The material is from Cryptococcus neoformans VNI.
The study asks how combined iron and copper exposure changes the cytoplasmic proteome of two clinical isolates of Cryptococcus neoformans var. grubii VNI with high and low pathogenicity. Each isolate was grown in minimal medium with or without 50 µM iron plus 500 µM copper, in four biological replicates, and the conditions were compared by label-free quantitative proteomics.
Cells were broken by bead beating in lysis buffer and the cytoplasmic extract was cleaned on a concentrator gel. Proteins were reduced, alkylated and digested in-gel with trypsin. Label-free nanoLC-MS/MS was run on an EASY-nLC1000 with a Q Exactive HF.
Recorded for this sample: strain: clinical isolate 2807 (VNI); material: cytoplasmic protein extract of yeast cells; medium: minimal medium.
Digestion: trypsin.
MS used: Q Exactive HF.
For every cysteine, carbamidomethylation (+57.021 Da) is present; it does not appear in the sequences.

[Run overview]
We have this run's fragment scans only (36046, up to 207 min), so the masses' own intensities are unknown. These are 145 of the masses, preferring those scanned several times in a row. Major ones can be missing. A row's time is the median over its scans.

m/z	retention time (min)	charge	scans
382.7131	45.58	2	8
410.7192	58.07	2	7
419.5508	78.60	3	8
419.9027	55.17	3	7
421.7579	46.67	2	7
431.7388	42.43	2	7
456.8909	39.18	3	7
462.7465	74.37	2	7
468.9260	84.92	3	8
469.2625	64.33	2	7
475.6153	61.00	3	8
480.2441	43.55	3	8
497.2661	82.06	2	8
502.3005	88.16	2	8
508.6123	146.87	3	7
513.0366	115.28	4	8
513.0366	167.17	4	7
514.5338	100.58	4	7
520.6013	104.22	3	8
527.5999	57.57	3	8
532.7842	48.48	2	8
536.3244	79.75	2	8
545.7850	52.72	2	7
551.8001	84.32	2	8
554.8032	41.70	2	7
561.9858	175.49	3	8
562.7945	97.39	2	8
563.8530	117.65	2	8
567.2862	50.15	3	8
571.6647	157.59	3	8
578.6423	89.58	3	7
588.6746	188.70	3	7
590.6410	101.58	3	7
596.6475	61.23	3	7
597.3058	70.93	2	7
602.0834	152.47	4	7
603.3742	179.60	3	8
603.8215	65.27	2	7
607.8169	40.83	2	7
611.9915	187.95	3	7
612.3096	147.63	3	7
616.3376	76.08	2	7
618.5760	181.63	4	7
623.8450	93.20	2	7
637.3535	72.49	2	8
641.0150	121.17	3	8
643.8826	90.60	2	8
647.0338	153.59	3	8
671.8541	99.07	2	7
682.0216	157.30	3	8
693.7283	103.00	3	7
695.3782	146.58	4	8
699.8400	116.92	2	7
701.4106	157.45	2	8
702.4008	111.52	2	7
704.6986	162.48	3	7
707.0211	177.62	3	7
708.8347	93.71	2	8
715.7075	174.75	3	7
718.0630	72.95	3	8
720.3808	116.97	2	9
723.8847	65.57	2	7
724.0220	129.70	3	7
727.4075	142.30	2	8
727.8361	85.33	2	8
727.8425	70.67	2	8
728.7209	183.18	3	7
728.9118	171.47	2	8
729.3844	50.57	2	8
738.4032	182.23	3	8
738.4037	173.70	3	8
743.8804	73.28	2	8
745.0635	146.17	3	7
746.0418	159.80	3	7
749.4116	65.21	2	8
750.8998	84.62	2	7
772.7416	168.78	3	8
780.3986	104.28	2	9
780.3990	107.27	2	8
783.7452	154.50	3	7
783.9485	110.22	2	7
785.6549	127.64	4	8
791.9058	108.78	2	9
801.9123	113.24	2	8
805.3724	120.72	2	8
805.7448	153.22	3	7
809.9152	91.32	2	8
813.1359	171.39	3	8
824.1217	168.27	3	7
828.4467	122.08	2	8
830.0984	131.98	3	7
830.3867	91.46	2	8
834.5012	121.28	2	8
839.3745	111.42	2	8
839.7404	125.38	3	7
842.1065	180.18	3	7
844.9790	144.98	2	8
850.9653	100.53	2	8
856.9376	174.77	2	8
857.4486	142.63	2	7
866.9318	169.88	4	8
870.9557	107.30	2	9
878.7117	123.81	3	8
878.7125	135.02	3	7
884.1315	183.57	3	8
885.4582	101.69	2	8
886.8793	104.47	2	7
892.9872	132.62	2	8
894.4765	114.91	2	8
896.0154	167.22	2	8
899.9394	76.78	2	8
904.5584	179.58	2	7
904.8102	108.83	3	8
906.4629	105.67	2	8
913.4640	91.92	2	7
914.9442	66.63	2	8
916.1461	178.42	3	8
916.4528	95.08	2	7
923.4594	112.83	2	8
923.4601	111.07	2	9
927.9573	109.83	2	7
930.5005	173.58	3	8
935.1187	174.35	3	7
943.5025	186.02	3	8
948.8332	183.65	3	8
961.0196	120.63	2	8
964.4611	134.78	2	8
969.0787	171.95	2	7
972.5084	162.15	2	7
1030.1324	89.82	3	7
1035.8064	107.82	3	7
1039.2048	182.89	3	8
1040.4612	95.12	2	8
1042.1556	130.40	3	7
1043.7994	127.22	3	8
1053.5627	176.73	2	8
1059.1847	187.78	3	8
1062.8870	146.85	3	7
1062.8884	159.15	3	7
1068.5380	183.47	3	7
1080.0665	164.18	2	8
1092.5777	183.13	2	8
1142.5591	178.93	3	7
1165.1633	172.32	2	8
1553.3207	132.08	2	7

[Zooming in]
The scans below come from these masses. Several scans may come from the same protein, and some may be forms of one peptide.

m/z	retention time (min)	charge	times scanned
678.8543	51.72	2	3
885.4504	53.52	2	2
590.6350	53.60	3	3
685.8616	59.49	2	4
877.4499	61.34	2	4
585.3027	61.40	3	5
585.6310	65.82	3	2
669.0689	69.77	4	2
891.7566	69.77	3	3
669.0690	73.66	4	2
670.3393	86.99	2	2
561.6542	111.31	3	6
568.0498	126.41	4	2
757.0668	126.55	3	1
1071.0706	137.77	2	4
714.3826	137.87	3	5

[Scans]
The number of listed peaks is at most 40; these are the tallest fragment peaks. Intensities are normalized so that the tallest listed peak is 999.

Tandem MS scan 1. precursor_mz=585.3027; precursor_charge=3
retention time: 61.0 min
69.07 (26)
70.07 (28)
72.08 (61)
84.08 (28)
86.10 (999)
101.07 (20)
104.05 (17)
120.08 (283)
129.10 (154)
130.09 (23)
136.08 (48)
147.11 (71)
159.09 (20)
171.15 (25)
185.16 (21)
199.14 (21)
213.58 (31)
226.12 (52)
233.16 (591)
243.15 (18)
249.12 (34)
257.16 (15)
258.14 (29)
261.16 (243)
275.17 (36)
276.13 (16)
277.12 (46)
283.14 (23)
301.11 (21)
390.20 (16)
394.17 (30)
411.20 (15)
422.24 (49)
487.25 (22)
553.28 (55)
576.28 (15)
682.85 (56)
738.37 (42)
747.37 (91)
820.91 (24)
What each peak is: 147.11 y1 +K, 275.17 y2 +Q, 422.24 y3 +F, 553.28 y4 +M, 682.85 y12^2+, 747.37 y13^2+ +E, 820.91 y14^2+ +F, 261.16 b2 +IF, 390.20 b3 +E, 129.10 y1-18, 130.09 y1-17, 257.16 y2-18, 258.14 y2-17, 738.37 y13-18^2+, 233.16 a2, 243.15 int(NK), 249.12 int(FE-28), 276.13 int(FQ), 277.12 int(FE), 301.11 int(EGN), 70.07 immonium P, 84.08 immonium K-17, 86.10 immonium L/I, 101.07 immonium Q, 104.05 immonium M, 120.08 immonium F
Top hit: IFEGNKPTNSIMFQK [0.99]
Source protein: Glucose-6-phosphate isomerase (CNAG_03916, J9VJ43)

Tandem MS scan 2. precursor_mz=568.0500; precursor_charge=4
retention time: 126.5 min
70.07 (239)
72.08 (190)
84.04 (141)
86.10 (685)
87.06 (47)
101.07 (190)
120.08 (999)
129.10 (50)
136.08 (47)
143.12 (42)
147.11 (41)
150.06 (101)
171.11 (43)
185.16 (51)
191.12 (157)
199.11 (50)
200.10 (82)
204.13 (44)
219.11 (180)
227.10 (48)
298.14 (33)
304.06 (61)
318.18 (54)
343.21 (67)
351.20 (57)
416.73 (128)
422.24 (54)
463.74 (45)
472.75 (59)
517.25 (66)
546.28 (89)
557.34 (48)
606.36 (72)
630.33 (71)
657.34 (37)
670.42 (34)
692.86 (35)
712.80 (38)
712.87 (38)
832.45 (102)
What each peak is: 147.11 y1 +K, 204.13 y2 +G, 351.20 y3 +F, 422.24 y4 +A, 606.36 y6 +AL, 832.45 y8 +PE, 416.73 y8^2+, 517.25 b4, 630.33 b5 +L, 472.75 b8^2+ +LSN, 546.28 b9^2+ +F, 129.10 y1-18, 463.74 b8-18^2+, 191.12 int(FA-28), 199.11 int(PE-28), 200.10 int(AQ), 219.11 int(FA), 227.10 int(PE), 298.14 int(PEA), 70.07 immonium P, 84.04 immonium E-18, 86.10 immonium L/I, 87.06 immonium N, 101.07 immonium Q, 120.08 immonium F
Top hit: HHEILLSNFFAQPEALAFGK [0.99]
Source protein: Glucose-6-phosphate isomerase (CNAG_03916, J9VJ43)

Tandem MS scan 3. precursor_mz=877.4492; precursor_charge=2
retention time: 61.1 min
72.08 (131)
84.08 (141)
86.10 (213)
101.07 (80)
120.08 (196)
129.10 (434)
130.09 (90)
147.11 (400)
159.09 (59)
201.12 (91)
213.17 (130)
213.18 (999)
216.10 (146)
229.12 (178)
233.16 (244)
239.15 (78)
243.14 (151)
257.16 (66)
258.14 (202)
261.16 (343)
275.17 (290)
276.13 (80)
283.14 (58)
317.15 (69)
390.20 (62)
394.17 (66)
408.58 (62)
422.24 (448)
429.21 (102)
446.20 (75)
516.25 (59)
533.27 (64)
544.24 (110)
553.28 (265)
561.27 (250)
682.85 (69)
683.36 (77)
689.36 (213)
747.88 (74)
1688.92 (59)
The same neutral mass as scan 1, in a different charge state and at about the same time. Recurring here: scan 1's b2, b3, y1, y2, y3, y4 and y12^2+.
What each peak is: 147.11 y1 +K, 275.17 y2 +Q, 422.24 y3 +F, 553.28 y4 +M, 533.27 y9^2+, 682.85 y12^2+ +GNK, 261.16 b2 +IF, 390.20 b3 +E, 561.27 b5 +GN, 689.36 b6 +K, 129.10 y1-18, 130.09 y1-17, 257.16 y2-18, 258.14 y2-17, 429.21 b4-18, 544.24 b5-17, 233.16 a2, 201.12 int(SI), 216.10 int(TN), 243.14 int(NK), 276.13 int(FQ), 446.20 int(NSIM), 84.08 immonium K-17, 86.10 immonium L/I, 101.07 immonium Q, 120.08 immonium F
Top hit: IFEGNKPTNSIMFQK [0.99]
Source protein: Glucose-6-phosphate isomerase (CNAG_03916, J9VJ43)

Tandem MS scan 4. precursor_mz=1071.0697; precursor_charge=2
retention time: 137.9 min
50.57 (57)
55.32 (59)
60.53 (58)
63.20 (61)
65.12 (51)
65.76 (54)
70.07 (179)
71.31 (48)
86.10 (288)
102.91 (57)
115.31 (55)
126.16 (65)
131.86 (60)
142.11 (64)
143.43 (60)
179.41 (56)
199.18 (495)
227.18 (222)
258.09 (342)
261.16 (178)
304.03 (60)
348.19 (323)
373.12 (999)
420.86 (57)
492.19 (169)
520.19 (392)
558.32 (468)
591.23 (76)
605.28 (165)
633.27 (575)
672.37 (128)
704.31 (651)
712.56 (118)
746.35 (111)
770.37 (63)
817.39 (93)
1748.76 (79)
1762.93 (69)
What each peak is: 261.16 y3 +GGK, 348.19 y4 +S, 558.32 y6 +PI, 672.37 y7 +N, 227.18 b2 +LI, 746.35 b6, 199.18 a2, 373.12 int(PCD), 520.19 int(PCDF), 633.27 int(PCDFL), 704.31 int(PCDFLA), 70.07 immonium P, 86.10 immonium L/I
Top hit: LIPCDFLAPVETLNPISGGK [0.90]
Source protein: Glucose-6-phosphate isomerase (CNAG_03916, J9VJ43)

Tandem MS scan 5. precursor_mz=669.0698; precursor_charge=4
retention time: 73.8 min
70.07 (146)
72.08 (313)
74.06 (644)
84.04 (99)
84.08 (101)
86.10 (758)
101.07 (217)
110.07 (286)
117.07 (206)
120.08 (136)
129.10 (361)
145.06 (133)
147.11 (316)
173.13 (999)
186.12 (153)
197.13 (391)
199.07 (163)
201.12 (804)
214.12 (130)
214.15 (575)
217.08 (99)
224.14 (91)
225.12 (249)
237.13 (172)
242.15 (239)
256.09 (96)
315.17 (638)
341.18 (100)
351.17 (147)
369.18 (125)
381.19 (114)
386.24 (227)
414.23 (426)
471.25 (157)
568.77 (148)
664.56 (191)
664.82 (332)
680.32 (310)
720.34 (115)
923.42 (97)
What each peak is: 147.11 y1 +K, 74.06 y1^2+, 381.19 y5^2+, 720.34 y19^3+, 242.15 b2 +QL, 129.10 y1-18, 224.14 b2-18, 225.12 b2-17, 369.18 b4-17, 101.07 a1, 214.15 a2, 664.56 precursor-18^4+, 664.82 precursor-17^4+, 117.07 int(GS-28), 145.06 int(GS), 199.07 int(SE-18), 217.08 int(SE), 72.08 immonium V, 84.04 immonium E-18, 84.08 immonium K-17, 86.10 immonium L/I, 110.07 immonium H
Top hit: QLGSESDVQGHDSSTTGLIHWYQK [0.60]
Source protein: Glucose-6-phosphate isomerase (CNAG_03916, J9VJ43), if the peptide is right

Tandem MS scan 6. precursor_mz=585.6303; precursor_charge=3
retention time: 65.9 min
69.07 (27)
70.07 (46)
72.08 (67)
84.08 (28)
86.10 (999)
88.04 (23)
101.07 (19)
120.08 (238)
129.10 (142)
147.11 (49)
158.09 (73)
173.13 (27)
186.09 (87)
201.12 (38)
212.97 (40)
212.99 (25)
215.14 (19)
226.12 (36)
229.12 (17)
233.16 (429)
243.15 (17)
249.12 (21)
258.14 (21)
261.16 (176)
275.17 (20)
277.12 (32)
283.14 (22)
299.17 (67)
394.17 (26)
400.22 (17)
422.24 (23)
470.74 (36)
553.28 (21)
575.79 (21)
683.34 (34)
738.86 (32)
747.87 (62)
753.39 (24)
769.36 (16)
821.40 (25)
Relative to scan 1, this peptide measures about 0.98 Da heavier. Recurring here: scan 1's b2, y1, y2, y3 and y4. Shifted by that mass, divided by the ion's charge: scan 1's y12^2+ to 683.34, y13^2+ to 747.87, y14^2+ to 821.40.
What each peak is: 147.11 y1 +K, 275.17 y2 +Q, 422.24 y3 +F, 553.28 y4 +M, 753.39 y6 +SI, 683.34 y12^2+, 747.87 y13^2+ +E, 821.40 y14^2+ +F, 261.16 b2 +IF, 129.10 y1-18, 258.14 y2-17, 738.86 y13-18^2+, 233.16 a2, 173.13 int(SI-28), 201.12 int(SI), 249.12 int(FE-28), 277.12 int(FE), 70.07 immonium P, 84.08 immonium K-17, 86.10 immonium L/I, 101.07 immonium Q, 120.08 immonium F
Top hit: IFEGN(deam)KPTNSIMFQK [0.55]; or IFEGNKPTN(deam)SIMFQK [0.40]
The fragments leave the site open.
Source protein: Glucose-6-phosphate isomerase (CNAG_03916, J9VJ43)

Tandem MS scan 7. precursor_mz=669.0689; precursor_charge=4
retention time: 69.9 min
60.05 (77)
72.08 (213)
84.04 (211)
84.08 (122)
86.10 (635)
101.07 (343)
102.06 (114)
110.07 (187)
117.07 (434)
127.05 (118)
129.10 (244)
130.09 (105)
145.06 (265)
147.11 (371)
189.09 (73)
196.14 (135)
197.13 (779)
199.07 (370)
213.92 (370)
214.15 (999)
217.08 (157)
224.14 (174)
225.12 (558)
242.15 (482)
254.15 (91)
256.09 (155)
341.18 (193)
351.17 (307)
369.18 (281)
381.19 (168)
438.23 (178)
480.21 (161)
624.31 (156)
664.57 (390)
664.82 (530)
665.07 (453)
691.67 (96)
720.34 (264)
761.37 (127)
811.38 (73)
What each peak is: 147.11 y1 +K, 438.23 y3 +YQ, 624.31 y4 +W, 761.37 y5 +H, 381.19 y5^2+, 720.34 y19^3+, 811.38 y22^3+ +GSE, 242.15 b2 +QL, 129.10 y1-18, 130.09 y1-17, 224.14 b2-18, 225.12 b2-17, 369.18 b4-17, 101.07 a1, 214.15 a2, 664.57 precursor-18^4+, 664.82 precursor-17^4+, 117.07 int(GS-28), 127.05 int(GS-18), 145.06 int(GS), 189.09 int(ST), 199.07 int(SE-18), 217.08 int(SE), 60.05 immonium S, 72.08 immonium V, 84.04 immonium E-18, 84.08 immonium K-17, 86.10 immonium L/I, 102.06 immonium E, 110.07 immonium H, 665.07 precursor-17^4+ M+1
Top hit: QLGSESDVQGHDSSTTGLIHWYQK [0.90]
Source protein: Glucose-6-phosphate isomerase (CNAG_03916, J9VJ43)

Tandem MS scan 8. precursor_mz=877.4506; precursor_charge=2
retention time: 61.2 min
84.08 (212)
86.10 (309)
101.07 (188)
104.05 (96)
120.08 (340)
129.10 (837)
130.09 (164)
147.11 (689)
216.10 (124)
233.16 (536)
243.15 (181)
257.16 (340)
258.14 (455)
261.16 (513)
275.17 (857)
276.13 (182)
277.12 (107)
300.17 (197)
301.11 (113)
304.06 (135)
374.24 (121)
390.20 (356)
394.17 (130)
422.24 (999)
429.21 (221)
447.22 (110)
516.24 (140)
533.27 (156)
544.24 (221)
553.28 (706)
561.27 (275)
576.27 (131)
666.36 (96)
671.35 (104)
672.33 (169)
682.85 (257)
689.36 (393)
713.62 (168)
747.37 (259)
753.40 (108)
The same neutral mass as scan 1, at another charge and at about the same time. The peaks in common include scan 1's b2, b3, y1, y2, y3, y4, y12^2+ and y13^2+.
What each peak is: 147.11 y1 +K, 275.17 y2 +Q, 422.24 y3 +F, 553.28 y4 +M, 666.36 y5 +I, 753.40 y6 +S, 533.27 y9^2+ +PTN, 682.85 y12^2+ +GNK, 747.37 y13^2+ +E, 261.16 b2 +IF, 390.20 b3 +E, 447.22 b4 +G, 561.27 b5 +N, 689.36 b6 +K, 129.10 y1-18, 130.09 y1-17, 257.16 y2-18, 258.14 y2-17, 429.21 b4-18, 544.24 b5-17, 671.35 b6-18, 672.33 b6-17, 233.16 a2, 216.10 int(TN), 243.15 int(NK), 276.13 int(FQ), 277.12 int(FE), 300.17 int(GNK), 301.11 int(EGN), 84.08 immonium K-17, 86.10 immonium L/I, 101.07 immonium Q, 104.05 immonium M, 120.08 immonium F
Top hit: IFEGNKPTNSIMFQK [0.99]
Source protein: Glucose-6-phosphate isomerase (CNAG_03916, J9VJ43)

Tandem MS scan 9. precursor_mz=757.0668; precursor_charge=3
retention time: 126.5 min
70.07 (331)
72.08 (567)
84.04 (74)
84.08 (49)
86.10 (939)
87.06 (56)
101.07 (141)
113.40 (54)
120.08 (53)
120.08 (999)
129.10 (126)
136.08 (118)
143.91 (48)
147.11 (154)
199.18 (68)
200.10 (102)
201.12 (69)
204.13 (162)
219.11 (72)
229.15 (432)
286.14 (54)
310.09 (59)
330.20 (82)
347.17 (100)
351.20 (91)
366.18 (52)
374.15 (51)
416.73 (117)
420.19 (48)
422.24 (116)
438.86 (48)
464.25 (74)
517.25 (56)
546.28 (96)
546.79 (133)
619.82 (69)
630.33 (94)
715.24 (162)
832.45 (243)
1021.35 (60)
Same neutral mass as scan 2, at another charge and at about the same time. Recurring here: scan 2's b5, b9^2+, y1, y2, y3, y4, y8 and y8^2+.
What each peak is: 147.11 y1 +K, 204.13 y2 +G, 351.20 y3 +F, 422.24 y4 +A, 832.45 y8, 416.73 y8^2+, 517.25 b4, 630.33 b5 +L, 546.28 b9^2+, 619.82 b10^2+ +F, 129.10 y1-18, 200.10 int(AQ), 201.12 int(LS), 219.11 int(FA), 347.17 int(FAQ), 366.18 int(FFA), 70.07 immonium P, 84.04 immonium E-18, 84.08 immonium K-17, 86.10 immonium L/I, 87.06 immonium N, 101.07 immonium Q, 120.08 immonium F
Top hit: HHEILLSNFFAQPEALAFGK [0.90]
Source protein: Glucose-6-phosphate isomerase (CNAG_03916, J9VJ43)

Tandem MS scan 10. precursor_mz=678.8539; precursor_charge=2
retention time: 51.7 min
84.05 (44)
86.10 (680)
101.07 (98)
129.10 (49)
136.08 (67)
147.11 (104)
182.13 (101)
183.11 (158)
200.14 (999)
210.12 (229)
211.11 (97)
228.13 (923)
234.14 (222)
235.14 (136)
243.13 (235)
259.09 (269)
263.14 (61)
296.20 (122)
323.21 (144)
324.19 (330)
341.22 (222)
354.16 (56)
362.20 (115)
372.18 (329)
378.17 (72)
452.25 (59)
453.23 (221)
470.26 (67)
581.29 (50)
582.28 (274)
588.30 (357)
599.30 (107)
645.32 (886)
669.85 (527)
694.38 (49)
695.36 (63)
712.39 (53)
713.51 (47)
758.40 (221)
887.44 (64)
What each peak is: 147.11 y1 +K, 234.14 y2 +S, 362.20 y3 +Q, 588.30 y5 +PE, 645.32 y6 +G, 758.40 y7 +L, 887.44 y8 +E, 228.13 b2 +QV, 341.22 b3 +I, 470.26 b4 +E, 599.30 b5 +E, 712.39 b6 +L, 129.10 y1-18, 210.12 b2-18, 211.11 b2-17, 323.21 b3-18, 324.19 b3-17, 452.25 b4-18, 453.23 b4-17, 581.29 b5-18, 582.28 b5-17, 694.38 b6-18, 695.36 b6-17, 101.07 a1, 200.14 a2, 669.85 precursor-18^2+, 243.13 int(IE), 259.09 int(EE), 354.16 int(IEE-18), 372.18 int(IEE), 84.05 immonium E-18, 86.10 immonium L/I
Top hit: QVIEELGPEQSK [0.99]
Source protein: Glucose-6-phosphate isomerase (CNAG_03916, J9VJ43)

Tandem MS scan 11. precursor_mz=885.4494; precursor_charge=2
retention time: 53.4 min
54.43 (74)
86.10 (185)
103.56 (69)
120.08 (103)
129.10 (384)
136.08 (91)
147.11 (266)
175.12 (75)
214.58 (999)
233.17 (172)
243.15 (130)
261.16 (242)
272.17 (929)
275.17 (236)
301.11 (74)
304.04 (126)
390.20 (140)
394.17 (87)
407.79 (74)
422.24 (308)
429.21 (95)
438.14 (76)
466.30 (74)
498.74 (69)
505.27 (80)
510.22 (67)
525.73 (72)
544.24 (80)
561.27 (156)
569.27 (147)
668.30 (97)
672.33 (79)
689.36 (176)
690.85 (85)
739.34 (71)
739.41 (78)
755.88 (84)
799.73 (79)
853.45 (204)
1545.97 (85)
Relative to scan 8, this peptide measures about 16.00 Da heavier. The peaks in common include scan 8's b2, b3, b5, b6, y1, y2 and y3. Moved by the same mass, divided by the ion's charge: scan 8's y4 to 569.27, y12^2+ to 690.85.
What each peak is: 147.11 y1 +K, 275.17 y2 +Q, 422.24 y3 +F, 569.27 y4 +M(ox), 690.85 y12^2+, 261.16 b2 +IF, 390.20 b3 +E, 561.27 b5 +GN, 689.36 b6 +K, 129.10 y1-18, 505.27 y4-64, 243.15 b2-18, 429.21 b4-18, 544.24 b5-17, 672.33 b6-17, 233.17 a2, 853.45 precursor-64^2+, 301.11 int(EGN), 86.10 immonium L/I, 120.08 immonium F
Top hit: IFEGNKPTNSIM(ox)FQK [0.99]
Source protein: Glucose-6-phosphate isomerase (CNAG_03916, J9VJ43)

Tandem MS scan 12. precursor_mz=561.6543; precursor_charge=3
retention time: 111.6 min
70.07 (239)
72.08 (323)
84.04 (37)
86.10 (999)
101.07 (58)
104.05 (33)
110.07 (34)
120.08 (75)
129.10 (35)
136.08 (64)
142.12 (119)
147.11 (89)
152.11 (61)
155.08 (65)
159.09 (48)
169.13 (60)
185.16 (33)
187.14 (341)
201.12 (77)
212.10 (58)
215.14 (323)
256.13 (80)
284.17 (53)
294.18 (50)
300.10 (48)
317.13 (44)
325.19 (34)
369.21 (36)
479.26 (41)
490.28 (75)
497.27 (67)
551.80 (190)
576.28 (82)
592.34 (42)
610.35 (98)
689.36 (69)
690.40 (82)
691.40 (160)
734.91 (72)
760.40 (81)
What each peak is: 147.11 y1 +K, 284.17 y2 +H, 576.28 y4 +YE, 689.36 y5 +L, 760.40 y6 +A, 734.91 y14^2+, 490.28 y14^3+, 215.14 b2 +LT, 369.21 b4 +PG, 129.10 y1-18, 294.18 b3-18, 187.14 a2, 155.08 int(PG), 256.13 int(TPG), 497.27 int(PGTLGA), 70.07 immonium P, 72.08 immonium V, 84.04 immonium E-18, 86.10 immonium L/I, 110.07 immonium H, 136.08 immonium Y
Top hit: LTPGTLGALVALYEHK [0.90]
Source protein: Glucose-6-phosphate isomerase (CNAG_03916, J9VJ43)

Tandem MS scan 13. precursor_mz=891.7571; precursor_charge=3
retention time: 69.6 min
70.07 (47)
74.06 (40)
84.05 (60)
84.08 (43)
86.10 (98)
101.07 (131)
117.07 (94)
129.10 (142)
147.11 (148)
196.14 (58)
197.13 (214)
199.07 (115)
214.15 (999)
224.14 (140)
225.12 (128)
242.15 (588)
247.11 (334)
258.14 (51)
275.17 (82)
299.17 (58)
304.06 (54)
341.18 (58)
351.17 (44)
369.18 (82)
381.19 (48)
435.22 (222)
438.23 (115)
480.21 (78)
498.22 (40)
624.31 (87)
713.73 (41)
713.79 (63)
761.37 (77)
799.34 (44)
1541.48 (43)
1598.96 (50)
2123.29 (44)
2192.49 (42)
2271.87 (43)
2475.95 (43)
Same neutral mass as scan 7, at another charge and at about the same time. Shared peaks include scan 7's b2, y1, y3, y4, y5 and y5^2+.
What each peak is: 147.11 y1 +K, 74.06 y1^2+, 275.17 y2 +Q, 438.23 y3 +Y, 624.31 y4 +W, 761.37 y5 +H, 381.19 y5^2+, 242.15 b2 +QL, 299.17 b3 +G, 129.10 y1-18, 258.14 y2-17, 224.14 b2-18, 225.12 b2-17, 369.18 b4-17, 498.22 b5-17, 799.34 b8-17, 101.07 a1, 214.15 a2, 84.05 immonium E-18, 84.08 immonium K-17, 86.10 immonium L/I
Top hit: QLGSESDVQGHDSSTTGLIHWYQK [0.90]
Source protein: Glucose-6-phosphate isomerase (CNAG_03916, J9VJ43)

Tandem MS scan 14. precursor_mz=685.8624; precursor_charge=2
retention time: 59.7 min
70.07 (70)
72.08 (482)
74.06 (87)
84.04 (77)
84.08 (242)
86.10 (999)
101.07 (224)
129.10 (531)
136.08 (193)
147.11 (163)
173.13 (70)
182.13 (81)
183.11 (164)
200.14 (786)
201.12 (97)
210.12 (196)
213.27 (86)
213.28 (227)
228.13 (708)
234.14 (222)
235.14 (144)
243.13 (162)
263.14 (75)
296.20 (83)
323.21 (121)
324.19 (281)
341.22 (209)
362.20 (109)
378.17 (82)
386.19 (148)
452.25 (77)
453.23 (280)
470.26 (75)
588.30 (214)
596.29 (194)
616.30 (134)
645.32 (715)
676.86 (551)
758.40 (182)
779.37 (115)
Relative to scan 10, the neutral mass is about 14.02 Da heavier. Shared peaks include scan 10's b3, b4, y1, y2, y3, y5, y6 and y7.
What each peak is: 147.11 y1 +K, 234.14 y2 +S, 362.20 y3 +Q, 588.30 y5 +PE, 645.32 y6 +G, 758.40 y7 +L, 228.13 b2 +QV, 341.22 b3 +I, 470.26 b4 +E, 129.10 y1-18, 210.12 b2-18, 323.21 b3-18, 324.19 b3-17, 452.25 b4-18, 453.23 b4-17, 596.29 b5-17, 101.07 a1, 200.14 a2, 676.86 precursor-18^2+, 243.13 int(IE), 386.19 int(IEE(me)), 70.07 immonium P, 72.08 immonium V, 84.04 immonium E-18, 84.08 immonium K-17, 86.10 immonium L/I
Top hit: QVIEE(me)LGPEQSK [0.90]
Source protein: Glucose-6-phosphate isomerase (CNAG_03916, J9VJ43)

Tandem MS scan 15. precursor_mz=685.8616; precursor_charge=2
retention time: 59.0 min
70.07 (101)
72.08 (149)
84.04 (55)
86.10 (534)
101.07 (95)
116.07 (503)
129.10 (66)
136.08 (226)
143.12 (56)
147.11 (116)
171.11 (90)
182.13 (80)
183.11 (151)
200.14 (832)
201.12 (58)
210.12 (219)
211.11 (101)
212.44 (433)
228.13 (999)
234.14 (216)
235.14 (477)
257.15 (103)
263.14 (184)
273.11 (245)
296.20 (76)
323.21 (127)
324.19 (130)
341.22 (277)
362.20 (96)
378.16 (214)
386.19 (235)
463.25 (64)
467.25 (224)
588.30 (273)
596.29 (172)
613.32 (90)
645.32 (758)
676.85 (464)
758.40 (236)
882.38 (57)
The same precursor as scan 14. A modification may sit on another residue here, which would move the fragments between the two sites. Recurring here: scan 14's b2, b3, y1, y2, y3, y5, y6 and y7.
What each peak is: 147.11 y1 +K, 234.14 y2 +S, 362.20 y3 +Q, 588.30 y5 +PE, 645.32 y6 +G, 758.40 y7 +L, 228.13 b2 +QV, 341.22 b3 +I, 613.32 b5 +E(me)E, 129.10 y1-18, 210.12 b2-18, 211.11 b2-17, 323.21 b3-18, 324.19 b3-17, 467.25 b4-17, 596.29 b5-17, 101.07 a1, 200.14 a2, 676.85 precursor-18^2+, 143.12 int(LG-28), 171.11 int(LG), 257.15 int(IE(me)), 273.11 int(E(me)E), 386.19 int(IE(me)E), 70.07 immonium P, 72.08 immonium V, 84.04 immonium E-18, 86.10 immonium L/I
Top hit: QVIE(me)ELGPEQSK [0.85]; or QVIEE(me)LGPEQSK [0.05]
The fragments leave the site open.
Source protein: Glucose-6-phosphate isomerase (CNAG_03916, J9VJ43)

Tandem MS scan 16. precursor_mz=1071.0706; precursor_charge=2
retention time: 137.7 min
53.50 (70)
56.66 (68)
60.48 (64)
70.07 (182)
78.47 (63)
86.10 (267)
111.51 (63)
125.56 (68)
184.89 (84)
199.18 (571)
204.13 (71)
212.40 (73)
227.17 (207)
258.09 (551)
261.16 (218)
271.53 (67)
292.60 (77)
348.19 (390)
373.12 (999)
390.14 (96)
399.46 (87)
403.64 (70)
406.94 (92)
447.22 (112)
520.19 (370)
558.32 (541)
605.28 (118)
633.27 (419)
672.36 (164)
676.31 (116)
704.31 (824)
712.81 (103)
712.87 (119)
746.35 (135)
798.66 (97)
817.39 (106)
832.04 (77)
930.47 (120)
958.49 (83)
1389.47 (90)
Same precursor as scan 4 and at about the same time. Recurring here: scan 4's b2, b6, y3, y4, y6 and y7.
What each peak is: 204.13 y2 +GK, 261.16 y3 +G, 348.19 y4 +S, 558.32 y6 +PI, 672.36 y7 +N, 227.17 b2 +LI, 746.35 b6, 930.47 b8 +LA, 199.18 a2, 373.12 int(PCD), 447.22 int(DFLA), 520.19 int(PCDF), 633.27 int(PCDFL), 704.31 int(PCDFLA), 70.07 immonium P, 86.10 immonium L/I
Top hit: LIPCDFLAPVETLNPISGGK [0.90]
Source protein: Glucose-6-phosphate isomerase (CNAG_03916, J9VJ43)

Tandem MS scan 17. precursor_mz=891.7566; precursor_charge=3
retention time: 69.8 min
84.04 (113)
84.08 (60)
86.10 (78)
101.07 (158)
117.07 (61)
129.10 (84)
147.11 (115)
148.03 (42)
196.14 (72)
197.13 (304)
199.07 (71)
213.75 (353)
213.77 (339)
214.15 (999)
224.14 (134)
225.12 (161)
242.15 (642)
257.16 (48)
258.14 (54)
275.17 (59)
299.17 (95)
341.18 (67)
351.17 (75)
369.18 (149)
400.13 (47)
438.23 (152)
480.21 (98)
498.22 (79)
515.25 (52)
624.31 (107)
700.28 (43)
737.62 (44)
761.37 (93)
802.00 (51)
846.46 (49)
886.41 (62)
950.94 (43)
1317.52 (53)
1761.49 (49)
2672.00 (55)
Same neutral mass as scan 7, in a different charge state and at about the same time. Shared peaks include that scan's b2, y1, y3, y4 and y5.
What each peak is: 147.11 y1 +K, 275.17 y2 +Q, 438.23 y3 +Y, 624.31 y4 +W, 761.37 y5 +H, 242.15 b2 +QL, 299.17 b3 +G, 515.25 b5 +SE, 129.10 y1-18, 257.16 y2-18, 258.14 y2-17, 224.14 b2-18, 225.12 b2-17, 369.18 b4-17, 498.22 b5-17, 700.28 b7-17, 101.07 a1, 214.15 a2, 84.04 immonium E-18, 84.08 immonium K-17, 86.10 immonium L/I
Top hit: QLGSESDVQGHDSSTTGLIHWYQK [0.90]
Source protein: Glucose-6-phosphate isomerase (CNAG_03916, J9VJ43)

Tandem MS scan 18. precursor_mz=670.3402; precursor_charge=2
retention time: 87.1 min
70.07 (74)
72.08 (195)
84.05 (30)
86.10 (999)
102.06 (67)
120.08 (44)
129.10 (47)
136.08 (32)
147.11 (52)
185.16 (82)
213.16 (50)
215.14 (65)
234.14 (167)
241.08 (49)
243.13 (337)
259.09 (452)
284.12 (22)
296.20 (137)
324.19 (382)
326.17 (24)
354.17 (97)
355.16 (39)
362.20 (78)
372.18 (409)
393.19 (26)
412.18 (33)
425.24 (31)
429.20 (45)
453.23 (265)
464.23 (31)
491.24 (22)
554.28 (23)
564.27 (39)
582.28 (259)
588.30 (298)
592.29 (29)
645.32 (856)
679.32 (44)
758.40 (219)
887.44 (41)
Against scan 10, this peptide measures about 17.03 Da lighter. Recurring here: scan 10's y1, y2, y3, y5, y6, y7 and y8. Moved by the same mass: that scan's b3 to 324.19, b4 to 453.23, b5 to 582.28.
What each peak is: 147.11 y1 +K, 234.14 y2 +S, 362.20 y3 +Q, 491.24 y4 +E, 588.30 y5 +P, 645.32 y6 +G, 758.40 y7 +L, 887.44 y8 +E, 324.19 b3 +(pyro)-QVI, 453.23 b4 +E, 582.28 b5 +E, 129.10 y1-18, 564.27 b5-18, 84.05 a1, 296.20 a3, 425.24 a4, 554.28 a5, 185.16 int(VI-28), 213.16 int(VI), 215.14 int(IE-28), 241.08 int(EE-18), 243.13 int(IE), 259.09 int(EE), 284.12 int(GPE), 354.17 int(IEE-18), 355.16 int(PEQ), 372.18 int(IEE), 412.18 int(GPEQ), 429.20 int(EELG), 70.07 immonium P, 72.08 immonium V, 86.10 immonium L/I, 102.06 immonium E
Top hit: (pyro)-QVIEELGPEQSK [0.99]
Source protein: Glucose-6-phosphate isomerase (CNAG_03916, J9VJ43)

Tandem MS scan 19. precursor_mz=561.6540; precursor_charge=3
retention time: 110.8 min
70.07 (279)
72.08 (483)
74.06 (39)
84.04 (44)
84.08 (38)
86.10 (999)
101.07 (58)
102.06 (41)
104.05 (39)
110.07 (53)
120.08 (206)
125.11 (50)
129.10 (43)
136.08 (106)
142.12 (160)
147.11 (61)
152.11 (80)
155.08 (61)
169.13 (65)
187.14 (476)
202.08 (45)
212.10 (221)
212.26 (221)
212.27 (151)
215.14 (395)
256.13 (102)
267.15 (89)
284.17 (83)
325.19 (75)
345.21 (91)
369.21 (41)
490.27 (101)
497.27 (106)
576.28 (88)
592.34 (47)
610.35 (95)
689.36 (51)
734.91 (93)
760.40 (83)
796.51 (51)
The same precursor as scan 12. Shared peaks include scan 12's b4, y1, y2, y4, y5, y6, y14^2+ and y14^3+.
What each peak is: 147.11 y1 +K, 74.06 y1^2+, 284.17 y2 +H, 576.28 y4 +YE, 689.36 y5 +L, 760.40 y6 +A, 734.91 y14^2+, 490.27 y14^3+, 215.14 b2 +LT, 369.21 b4 +PG, 129.10 y1-18, 187.14 a2, 155.08 int(PG), 256.13 int(TPG), 497.27 int(PGTLGA), 70.07 immonium P, 72.08 immonium V, 84.04 immonium E-18, 84.08 immonium K-17, 86.10 immonium L/I, 102.06 immonium E, 110.07 immonium H, 136.08 immonium Y
Top hit: LTPGTLGALVALYEHK [0.90]
Source protein: Glucose-6-phosphate isomerase (CNAG_03916, J9VJ43)

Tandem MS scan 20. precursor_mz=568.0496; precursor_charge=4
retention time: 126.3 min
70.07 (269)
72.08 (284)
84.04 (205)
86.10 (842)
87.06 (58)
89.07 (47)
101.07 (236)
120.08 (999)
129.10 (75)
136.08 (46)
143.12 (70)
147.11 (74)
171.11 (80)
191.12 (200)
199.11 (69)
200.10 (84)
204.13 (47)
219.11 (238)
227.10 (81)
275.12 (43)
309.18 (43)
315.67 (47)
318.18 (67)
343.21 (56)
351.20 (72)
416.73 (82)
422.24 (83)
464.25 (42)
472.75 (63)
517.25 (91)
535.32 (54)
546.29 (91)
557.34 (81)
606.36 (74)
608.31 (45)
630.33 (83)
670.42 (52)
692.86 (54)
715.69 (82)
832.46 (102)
Same precursor as scan 2 and at about the same time. The peaks in common include that scan's b9^2+, y1, y2, y3, y4, y6, y8 and y8^2+.
What each peak is: 147.11 y1 +K, 204.13 y2 +G, 351.20 y3 +F, 422.24 y4 +A, 535.32 y5 +L, 606.36 y6 +A, 832.46 y8 +PE, 416.73 y8^2+, 275.12 b2 +HH, 517.25 b4 +EI, 630.33 b5 +L, 315.67 b5^2+, 472.75 b8^2+ +LSN, 546.29 b9^2+ +F, 129.10 y1-18, 191.12 int(FA-28), 199.11 int(PE-28), 200.10 int(AQ), 219.11 int(FA), 227.10 int(PE), 70.07 immonium P, 84.04 immonium E-18, 86.10 immonium L/I, 87.06 immonium N, 101.07 immonium Q, 120.08 immonium F
Top hit: HHEILLSNFFAQPEALAFGK [0.99]
Source protein: Glucose-6-phosphate isomerase (CNAG_03916, J9VJ43)

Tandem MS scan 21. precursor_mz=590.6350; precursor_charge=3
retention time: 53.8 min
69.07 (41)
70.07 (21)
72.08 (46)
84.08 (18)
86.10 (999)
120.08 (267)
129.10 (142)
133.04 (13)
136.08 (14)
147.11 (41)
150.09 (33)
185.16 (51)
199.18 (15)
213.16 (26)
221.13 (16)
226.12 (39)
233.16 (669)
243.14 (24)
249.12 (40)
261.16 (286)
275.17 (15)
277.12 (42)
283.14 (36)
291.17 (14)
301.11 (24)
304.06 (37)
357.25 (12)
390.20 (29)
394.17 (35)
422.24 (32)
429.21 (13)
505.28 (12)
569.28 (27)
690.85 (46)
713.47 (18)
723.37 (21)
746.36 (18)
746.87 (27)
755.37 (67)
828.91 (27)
The same neutral mass as scan 11, at another charge and at about the same time. Shared peaks include scan 11's b2, b3, y1, y2, y3, y4 and y12^2+.
What each peak is: 147.11 y1 +K, 275.17 y2 +Q, 422.24 y3 +F, 569.28 y4 +M(ox), 690.85 y12^2+, 755.37 y13^2+ +E, 828.91 y14^2+ +F, 261.16 b2 +IF, 390.20 b3 +E, 129.10 y1-18, 505.28 y4-64, 723.37 y13-64^2+, 746.36 y13-18^2+, 746.87 y13-17^2+, 429.21 b4-18, 233.16 a2, 243.14 int(NK), 249.12 int(FE-28), 277.12 int(FE), 301.11 int(EGN), 70.07 immonium P, 84.08 immonium K-17, 86.10 immonium L/I, 120.08 immonium F
Top hit: IFEGNKPTNSIM(ox)FQK [0.99]
Source protein: Glucose-6-phosphate isomerase (CNAG_03916, J9VJ43)

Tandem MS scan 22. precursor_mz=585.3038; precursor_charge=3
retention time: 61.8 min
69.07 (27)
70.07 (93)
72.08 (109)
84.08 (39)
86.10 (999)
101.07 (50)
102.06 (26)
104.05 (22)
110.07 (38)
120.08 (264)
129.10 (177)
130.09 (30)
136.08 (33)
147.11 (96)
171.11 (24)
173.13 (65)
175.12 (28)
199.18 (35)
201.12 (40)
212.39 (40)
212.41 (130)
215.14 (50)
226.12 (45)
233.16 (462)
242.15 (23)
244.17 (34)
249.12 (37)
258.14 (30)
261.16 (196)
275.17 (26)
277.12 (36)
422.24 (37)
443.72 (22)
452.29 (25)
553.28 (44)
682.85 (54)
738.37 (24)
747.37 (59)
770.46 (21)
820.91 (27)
Same neutral mass as scan 8, in a different charge state. The peaks in common include that scan's b2, y1, y2, y3, y4, y12^2+ and y13^2+.
What each peak is: 147.11 y1 +K, 275.17 y2 +Q, 422.24 y3 +F, 553.28 y4 +M, 682.85 y12^2+, 747.37 y13^2+ +E, 820.91 y14^2+ +F, 261.16 b2 +IF, 129.10 y1-18, 130.09 y1-17, 258.14 y2-17, 738.37 y13-18^2+, 233.16 a2, 173.13 int(SI-28), 201.12 int(SI), 249.12 int(FE-28), 277.12 int(FE), 70.07 immonium P, 84.08 immonium K-17, 86.10 immonium L/I, 101.07 immonium Q, 102.06 immonium E, 104.05 immonium M, 120.08 immonium F
Top hit: IFEGNKPTNSIMFQK [0.99]
Source protein: Glucose-6-phosphate isomerase (CNAG_03916, J9VJ43)

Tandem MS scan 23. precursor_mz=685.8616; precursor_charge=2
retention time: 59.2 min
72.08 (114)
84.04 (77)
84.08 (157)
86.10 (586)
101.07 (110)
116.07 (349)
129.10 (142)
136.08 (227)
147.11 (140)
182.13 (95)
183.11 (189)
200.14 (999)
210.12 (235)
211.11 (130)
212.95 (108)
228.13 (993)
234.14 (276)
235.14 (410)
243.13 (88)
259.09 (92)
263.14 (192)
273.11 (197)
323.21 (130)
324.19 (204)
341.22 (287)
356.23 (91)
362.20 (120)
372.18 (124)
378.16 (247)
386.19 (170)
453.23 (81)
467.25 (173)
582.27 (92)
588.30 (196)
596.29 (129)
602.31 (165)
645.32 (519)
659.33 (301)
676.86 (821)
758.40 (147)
What each peak is: 147.11 y1 +K, 234.14 y2 +S, 362.20 y3 +Q, 588.30 y5 +PE, 645.32 y6 +G, 758.40 y7 +L, 228.13 b2 +QV, 341.22 b3 +I, 129.10 y1-18, 210.12 b2-18, 211.11 b2-17, 323.21 b3-18, 324.19 b3-17, 453.23 b4-17, 596.29 b5-17, 101.07 a1, 200.14 a2, 676.86 precursor-18^2+, 243.13 int(IE), 273.11 int(EE(me)), 386.19 int(IEE(me)), 72.08 immonium V, 84.04 immonium E-18, 84.08 immonium K-17, 86.10 immonium L/I
Top hit: QVIEE(me)LGPEQSK [0.45]; or QVIE(me)ELGPEQSK [0.45]
The fragments leave the site open.
Source protein: Glucose-6-phosphate isomerase (CNAG_03916, J9VJ43)

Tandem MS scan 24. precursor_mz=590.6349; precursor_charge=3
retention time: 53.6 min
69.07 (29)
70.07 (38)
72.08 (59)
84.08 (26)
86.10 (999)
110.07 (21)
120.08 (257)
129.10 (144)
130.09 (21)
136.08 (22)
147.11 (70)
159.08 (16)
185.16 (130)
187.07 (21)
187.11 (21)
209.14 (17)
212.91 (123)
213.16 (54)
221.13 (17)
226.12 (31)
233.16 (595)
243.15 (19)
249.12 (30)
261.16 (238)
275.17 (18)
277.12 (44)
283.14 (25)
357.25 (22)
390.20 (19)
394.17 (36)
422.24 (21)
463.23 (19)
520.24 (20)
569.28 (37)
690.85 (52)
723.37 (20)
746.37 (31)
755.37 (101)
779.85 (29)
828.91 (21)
The same precursor as scan 21 and at about the same time. Recurring here: that scan's b3, y1, y2, y3, y4, y12^2+, y13^2+ and y14^2+.
What each peak is: 147.11 y1 +K, 275.17 y2 +Q, 422.24 y3 +F, 569.28 y4 +M(ox), 690.85 y12^2+, 755.37 y13^2+ +E, 828.91 y14^2+ +F, 261.16 b2 +IF, 390.20 b3 +E, 129.10 y1-18, 130.09 y1-17, 723.37 y13-64^2+, 746.37 y13-18^2+, 233.16 a2, 159.08 int(EG-28), 187.07 int(EG), 243.15 int(NK), 249.12 int(FE-28), 277.12 int(FE), 70.07 immonium P, 84.08 immonium K-17, 86.10 immonium L/I, 120.08 immonium F
Top hit: IFEGNKPTNSIM(ox)FQK [0.99]
Source protein: Glucose-6-phosphate isomerase (CNAG_03916, J9VJ43)

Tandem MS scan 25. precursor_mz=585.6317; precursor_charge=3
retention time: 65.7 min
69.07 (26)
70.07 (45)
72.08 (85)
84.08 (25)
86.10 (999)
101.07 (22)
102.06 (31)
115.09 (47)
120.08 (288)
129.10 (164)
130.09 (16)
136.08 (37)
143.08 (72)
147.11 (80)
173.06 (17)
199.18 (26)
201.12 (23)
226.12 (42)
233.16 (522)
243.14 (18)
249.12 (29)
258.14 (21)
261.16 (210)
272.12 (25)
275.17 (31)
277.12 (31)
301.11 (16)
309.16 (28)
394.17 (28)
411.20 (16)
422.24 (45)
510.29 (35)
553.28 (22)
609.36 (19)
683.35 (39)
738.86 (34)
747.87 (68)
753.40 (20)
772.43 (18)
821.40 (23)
Relative to scan 22, the neutral mass is about 0.98 Da heavier. Recurring here: that scan's b2, y1, y2, y3 and y4. Moved by the same mass, divided by the ion's charge: scan 22's y12^2+ to 683.35, y13^2+ to 747.87, y14^2+ to 821.40.
What each peak is: 147.11 y1 +K, 275.17 y2 +Q, 422.24 y3 +F, 553.28 y4 +M, 753.40 y6 +SI, 683.35 y12^2+, 747.87 y13^2+ +E, 821.40 y14^2+ +F, 261.16 b2 +IF, 129.10 y1-18, 130.09 y1-17, 258.14 y2-17, 738.86 y13-18^2+, 233.16 a2, 173.06 int(GN(deam)), 201.12 int(SI), 249.12 int(FE-28), 277.12 int(FE), 70.07 immonium P, 84.08 immonium K-17, 86.10 immonium L/I, 101.07 immonium Q, 102.06 immonium E, 120.08 immonium F
Top hit: IFEGN(deam)KPTNSIMFQK [0.55]; or IFEGNKPTN(deam)SIMFQK [0.40]
The fragments leave the site open.
Source protein: Glucose-6-phosphate isomerase (CNAG_03916, J9VJ43)

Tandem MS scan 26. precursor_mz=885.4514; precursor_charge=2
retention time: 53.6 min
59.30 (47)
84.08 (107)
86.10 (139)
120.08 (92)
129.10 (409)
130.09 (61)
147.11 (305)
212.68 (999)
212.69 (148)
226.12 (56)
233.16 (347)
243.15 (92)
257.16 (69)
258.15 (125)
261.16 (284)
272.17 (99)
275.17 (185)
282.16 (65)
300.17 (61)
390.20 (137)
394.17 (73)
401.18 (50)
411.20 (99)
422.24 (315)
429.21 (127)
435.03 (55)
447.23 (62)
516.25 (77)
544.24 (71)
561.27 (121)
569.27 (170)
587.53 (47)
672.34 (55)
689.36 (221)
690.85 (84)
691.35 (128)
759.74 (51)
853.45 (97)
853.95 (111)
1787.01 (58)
The same precursor as scan 11 and at about the same time. Shared peaks include that scan's b3, b5, b6, y1, y2, y3, y4 and y12^2+.
What each peak is: 147.11 y1 +K, 275.17 y2 +Q, 422.24 y3 +F, 569.27 y4 +M(ox), 690.85 y12^2+, 261.16 b2 +IF, 390.20 b3 +E, 447.23 b4 +G, 561.27 b5 +N, 689.36 b6 +K, 129.10 y1-18, 130.09 y1-17, 257.16 y2-18, 258.15 y2-17, 544.24 b5-17, 672.34 b6-17, 233.16 a2, 853.45 precursor-64^2+, 243.15 int(NK), 300.17 int(GNK), 429.21 int(EGNK), 84.08 immonium K-17, 86.10 immonium L/I, 120.08 immonium F, 691.35 y12^2+ M+1, 853.95 precursor-64^2+ M+1
Top hit: IFEGNKPTNSIM(ox)FQK [0.99]
Source protein: Glucose-6-phosphate isomerase (CNAG_03916, J9VJ43)

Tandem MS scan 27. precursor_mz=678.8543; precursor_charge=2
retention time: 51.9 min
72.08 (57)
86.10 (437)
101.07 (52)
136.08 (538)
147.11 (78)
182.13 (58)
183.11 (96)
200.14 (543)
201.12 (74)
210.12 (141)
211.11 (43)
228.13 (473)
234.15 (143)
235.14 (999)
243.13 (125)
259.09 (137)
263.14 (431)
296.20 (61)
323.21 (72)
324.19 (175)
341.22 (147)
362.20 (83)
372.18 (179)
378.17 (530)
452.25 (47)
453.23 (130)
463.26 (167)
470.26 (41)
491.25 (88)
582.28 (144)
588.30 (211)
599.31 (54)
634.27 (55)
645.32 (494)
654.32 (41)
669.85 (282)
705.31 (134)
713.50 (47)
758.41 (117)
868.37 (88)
Same precursor as scan 10 and at about the same time. The peaks in common include scan 10's b4, b5, y1, y2, y3, y5, y6 and y7.
What each peak is: 147.11 y1 +K, 234.15 y2 +S, 362.20 y3 +Q, 491.25 y4 +E, 588.30 y5 +P, 645.32 y6 +G, 758.41 y7 +L, 228.13 b2 +QV, 341.22 b3 +I, 470.26 b4 +E, 599.31 b5 +E, 210.12 b2-18, 211.11 b2-17, 323.21 b3-18, 324.19 b3-17, 452.25 b4-18, 453.23 b4-17, 582.28 b5-17, 101.07 a1, 200.14 a2, 669.85 precursor-18^2+, 243.13 int(IE), 259.09 int(EE), 372.18 int(IEE), 72.08 immonium V, 86.10 immonium L/I
Top hit: QVIEELGPEQSK [0.99]
Source protein: Glucose-6-phosphate isomerase (CNAG_03916, J9VJ43)
Probably co-isolated: YVDIYADNEEK, charge 2, m/z 679.81; its peaks: 263.14 b2, 378.17 b3, 634.27 y5, 654.32 b5, 705.31 y6, 868.37 y7

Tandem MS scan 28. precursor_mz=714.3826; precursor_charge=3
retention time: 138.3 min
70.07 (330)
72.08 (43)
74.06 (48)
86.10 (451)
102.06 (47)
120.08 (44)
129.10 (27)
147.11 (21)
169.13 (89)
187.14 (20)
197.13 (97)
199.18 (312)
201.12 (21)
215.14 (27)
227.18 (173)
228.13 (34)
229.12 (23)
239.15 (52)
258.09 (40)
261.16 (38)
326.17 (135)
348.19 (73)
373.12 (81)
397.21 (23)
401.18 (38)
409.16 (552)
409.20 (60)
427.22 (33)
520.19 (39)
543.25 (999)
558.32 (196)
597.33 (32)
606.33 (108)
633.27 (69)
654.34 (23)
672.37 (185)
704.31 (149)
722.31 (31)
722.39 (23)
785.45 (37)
The same neutral mass as scan 16, in a different charge state. Shared peaks include scan 16's b2, y3, y4, y6 and y7.
What each peak is: 147.11 y1 +K, 74.06 y1^2+, 261.16 y3 +GG, 348.19 y4 +S, 558.32 y6 +PI, 672.37 y7 +N, 785.45 y8 +L, 606.33 y12^2+, 227.18 b2 +LI, 129.10 y1-18, 597.33 y12-18^2+, 199.18 a2, 169.13 int(PV-28), 187.14 int(TL-28), 197.13 int(PV), 201.12 int(IS), 215.14 int(TL), 228.13 int(LN), 229.12 int(VE), 258.09 int(PC), 326.17 int(PVE), 373.12 int(PCD), 397.21 int(APVE), 427.22 int(PVET), 520.19 int(PCDF), 633.27 int(PCDFL), 654.34 int(PVETLN), 704.31 int(PCDFLA), 70.07 immonium P, 72.08 immonium V, 86.10 immonium L/I, 102.06 immonium E, 120.08 immonium F
Top hit: LIPCDFLAPVETLNPISGGK [0.90]
Source protein: Glucose-6-phosphate isomerase (CNAG_03916, J9VJ43)

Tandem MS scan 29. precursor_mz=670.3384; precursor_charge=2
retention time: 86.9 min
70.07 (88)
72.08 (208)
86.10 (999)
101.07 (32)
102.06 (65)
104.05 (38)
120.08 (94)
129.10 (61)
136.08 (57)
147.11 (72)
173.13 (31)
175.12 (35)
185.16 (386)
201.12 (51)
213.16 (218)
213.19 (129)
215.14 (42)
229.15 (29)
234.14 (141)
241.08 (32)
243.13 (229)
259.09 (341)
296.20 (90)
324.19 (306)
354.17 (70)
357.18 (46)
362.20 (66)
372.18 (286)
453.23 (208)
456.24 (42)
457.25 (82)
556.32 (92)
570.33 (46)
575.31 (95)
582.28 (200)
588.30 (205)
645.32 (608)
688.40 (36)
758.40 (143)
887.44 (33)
Same precursor as scan 18 and at about the same time. The peaks in common include that scan's b5, y1, y2, y3, y5, y6, y7 and y8.
What each peak is: 147.11 y1 +K, 234.14 y2 +S, 362.20 y3 +Q, 588.30 y5 +PE, 645.32 y6 +G, 758.40 y7 +L, 887.44 y8 +E, 324.19 b3 +(pyro)-QVI, 453.23 b4 +E, 582.28 b5 +E, 129.10 y1-18, 296.20 a3, 185.16 int(VI-28), 213.16 int(VI), 215.14 int(IE-28), 241.08 int(EE-18), 243.13 int(IE), 259.09 int(EE), 354.17 int(IEE-18), 372.18 int(IEE), 70.07 immonium P, 72.08 immonium V, 86.10 immonium L/I, 101.07 immonium Q, 102.06 immonium E
Top hit: (pyro)-QVIEELGPEQSK [0.99]
Source protein: Glucose-6-phosphate isomerase (CNAG_03916, J9VJ43)

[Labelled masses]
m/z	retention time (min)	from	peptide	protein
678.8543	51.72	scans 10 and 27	QVIEELGPEQSK	Glucose-6-phosphate isomerase (J9VJ43)
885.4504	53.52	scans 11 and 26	IFEGNKPTNSIM(ox)FQK	Glucose-6-phosphate isomerase (J9VJ43)
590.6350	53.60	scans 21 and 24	IFEGNKPTNSIM(ox)FQK	Glucose-6-phosphate isomerase (J9VJ43)
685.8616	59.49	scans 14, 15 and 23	QVIEE(me)LGPEQSK	Glucose-6-phosphate isomerase (J9VJ43)
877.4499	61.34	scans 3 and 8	IFEGNKPTNSIMFQK	Glucose-6-phosphate isomerase (J9VJ43)
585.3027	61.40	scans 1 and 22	IFEGNKPTNSIMFQK	Glucose-6-phosphate isomerase (J9VJ43)
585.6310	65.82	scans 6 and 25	IFEGN(deam)KPTNSIMFQK (site uncertain)	Glucose-6-phosphate isomerase (J9VJ43)
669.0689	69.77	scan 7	QLGSESDVQGHDSSTTGLIHWYQK	Glucose-6-phosphate isomerase (J9VJ43)
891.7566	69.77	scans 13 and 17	QLGSESDVQGHDSSTTGLIHWYQK	Glucose-6-phosphate isomerase (J9VJ43)
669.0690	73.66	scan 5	QLGSESDVQGHDSSTTGLIHWYQK (uncertain)	Glucose-6-phosphate isomerase (J9VJ43), if the peptide is right
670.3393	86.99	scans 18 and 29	(pyro)-QVIEELGPEQSK	Glucose-6-phosphate isomerase (J9VJ43)
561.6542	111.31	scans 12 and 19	LTPGTLGALVALYEHK	Glucose-6-phosphate isomerase (J9VJ43)
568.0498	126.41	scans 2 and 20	HHEILLSNFFAQPEALAFGK	Glucose-6-phosphate isomerase (J9VJ43)
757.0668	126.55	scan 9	HHEILLSNFFAQPEALAFGK	Glucose-6-phosphate isomerase (J9VJ43)
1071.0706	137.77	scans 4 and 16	LIPCDFLAPVETLNPISGGK	Glucose-6-phosphate isomerase (J9VJ43)
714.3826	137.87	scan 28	LIPCDFLAPVETLNPISGGK	Glucose-6-phosphate isomerase (J9VJ43)

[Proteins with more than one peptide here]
- Scans 1, 2, 3, 4, 6, 7, 8, 9, 10, 11, 12, 13, 14, 15, 16, 17, 18, 19, 20, 21, 22, 23, 24, 25, 26, 27, 28 and 29: 6 peptides of Glucose-6-phosphate isomerase (CNAG_03916, J9VJ43). These scans cover residues 406-445, 449-460, 469-499 and 530-553 of its 556 residues. Scan 5 may belong here too.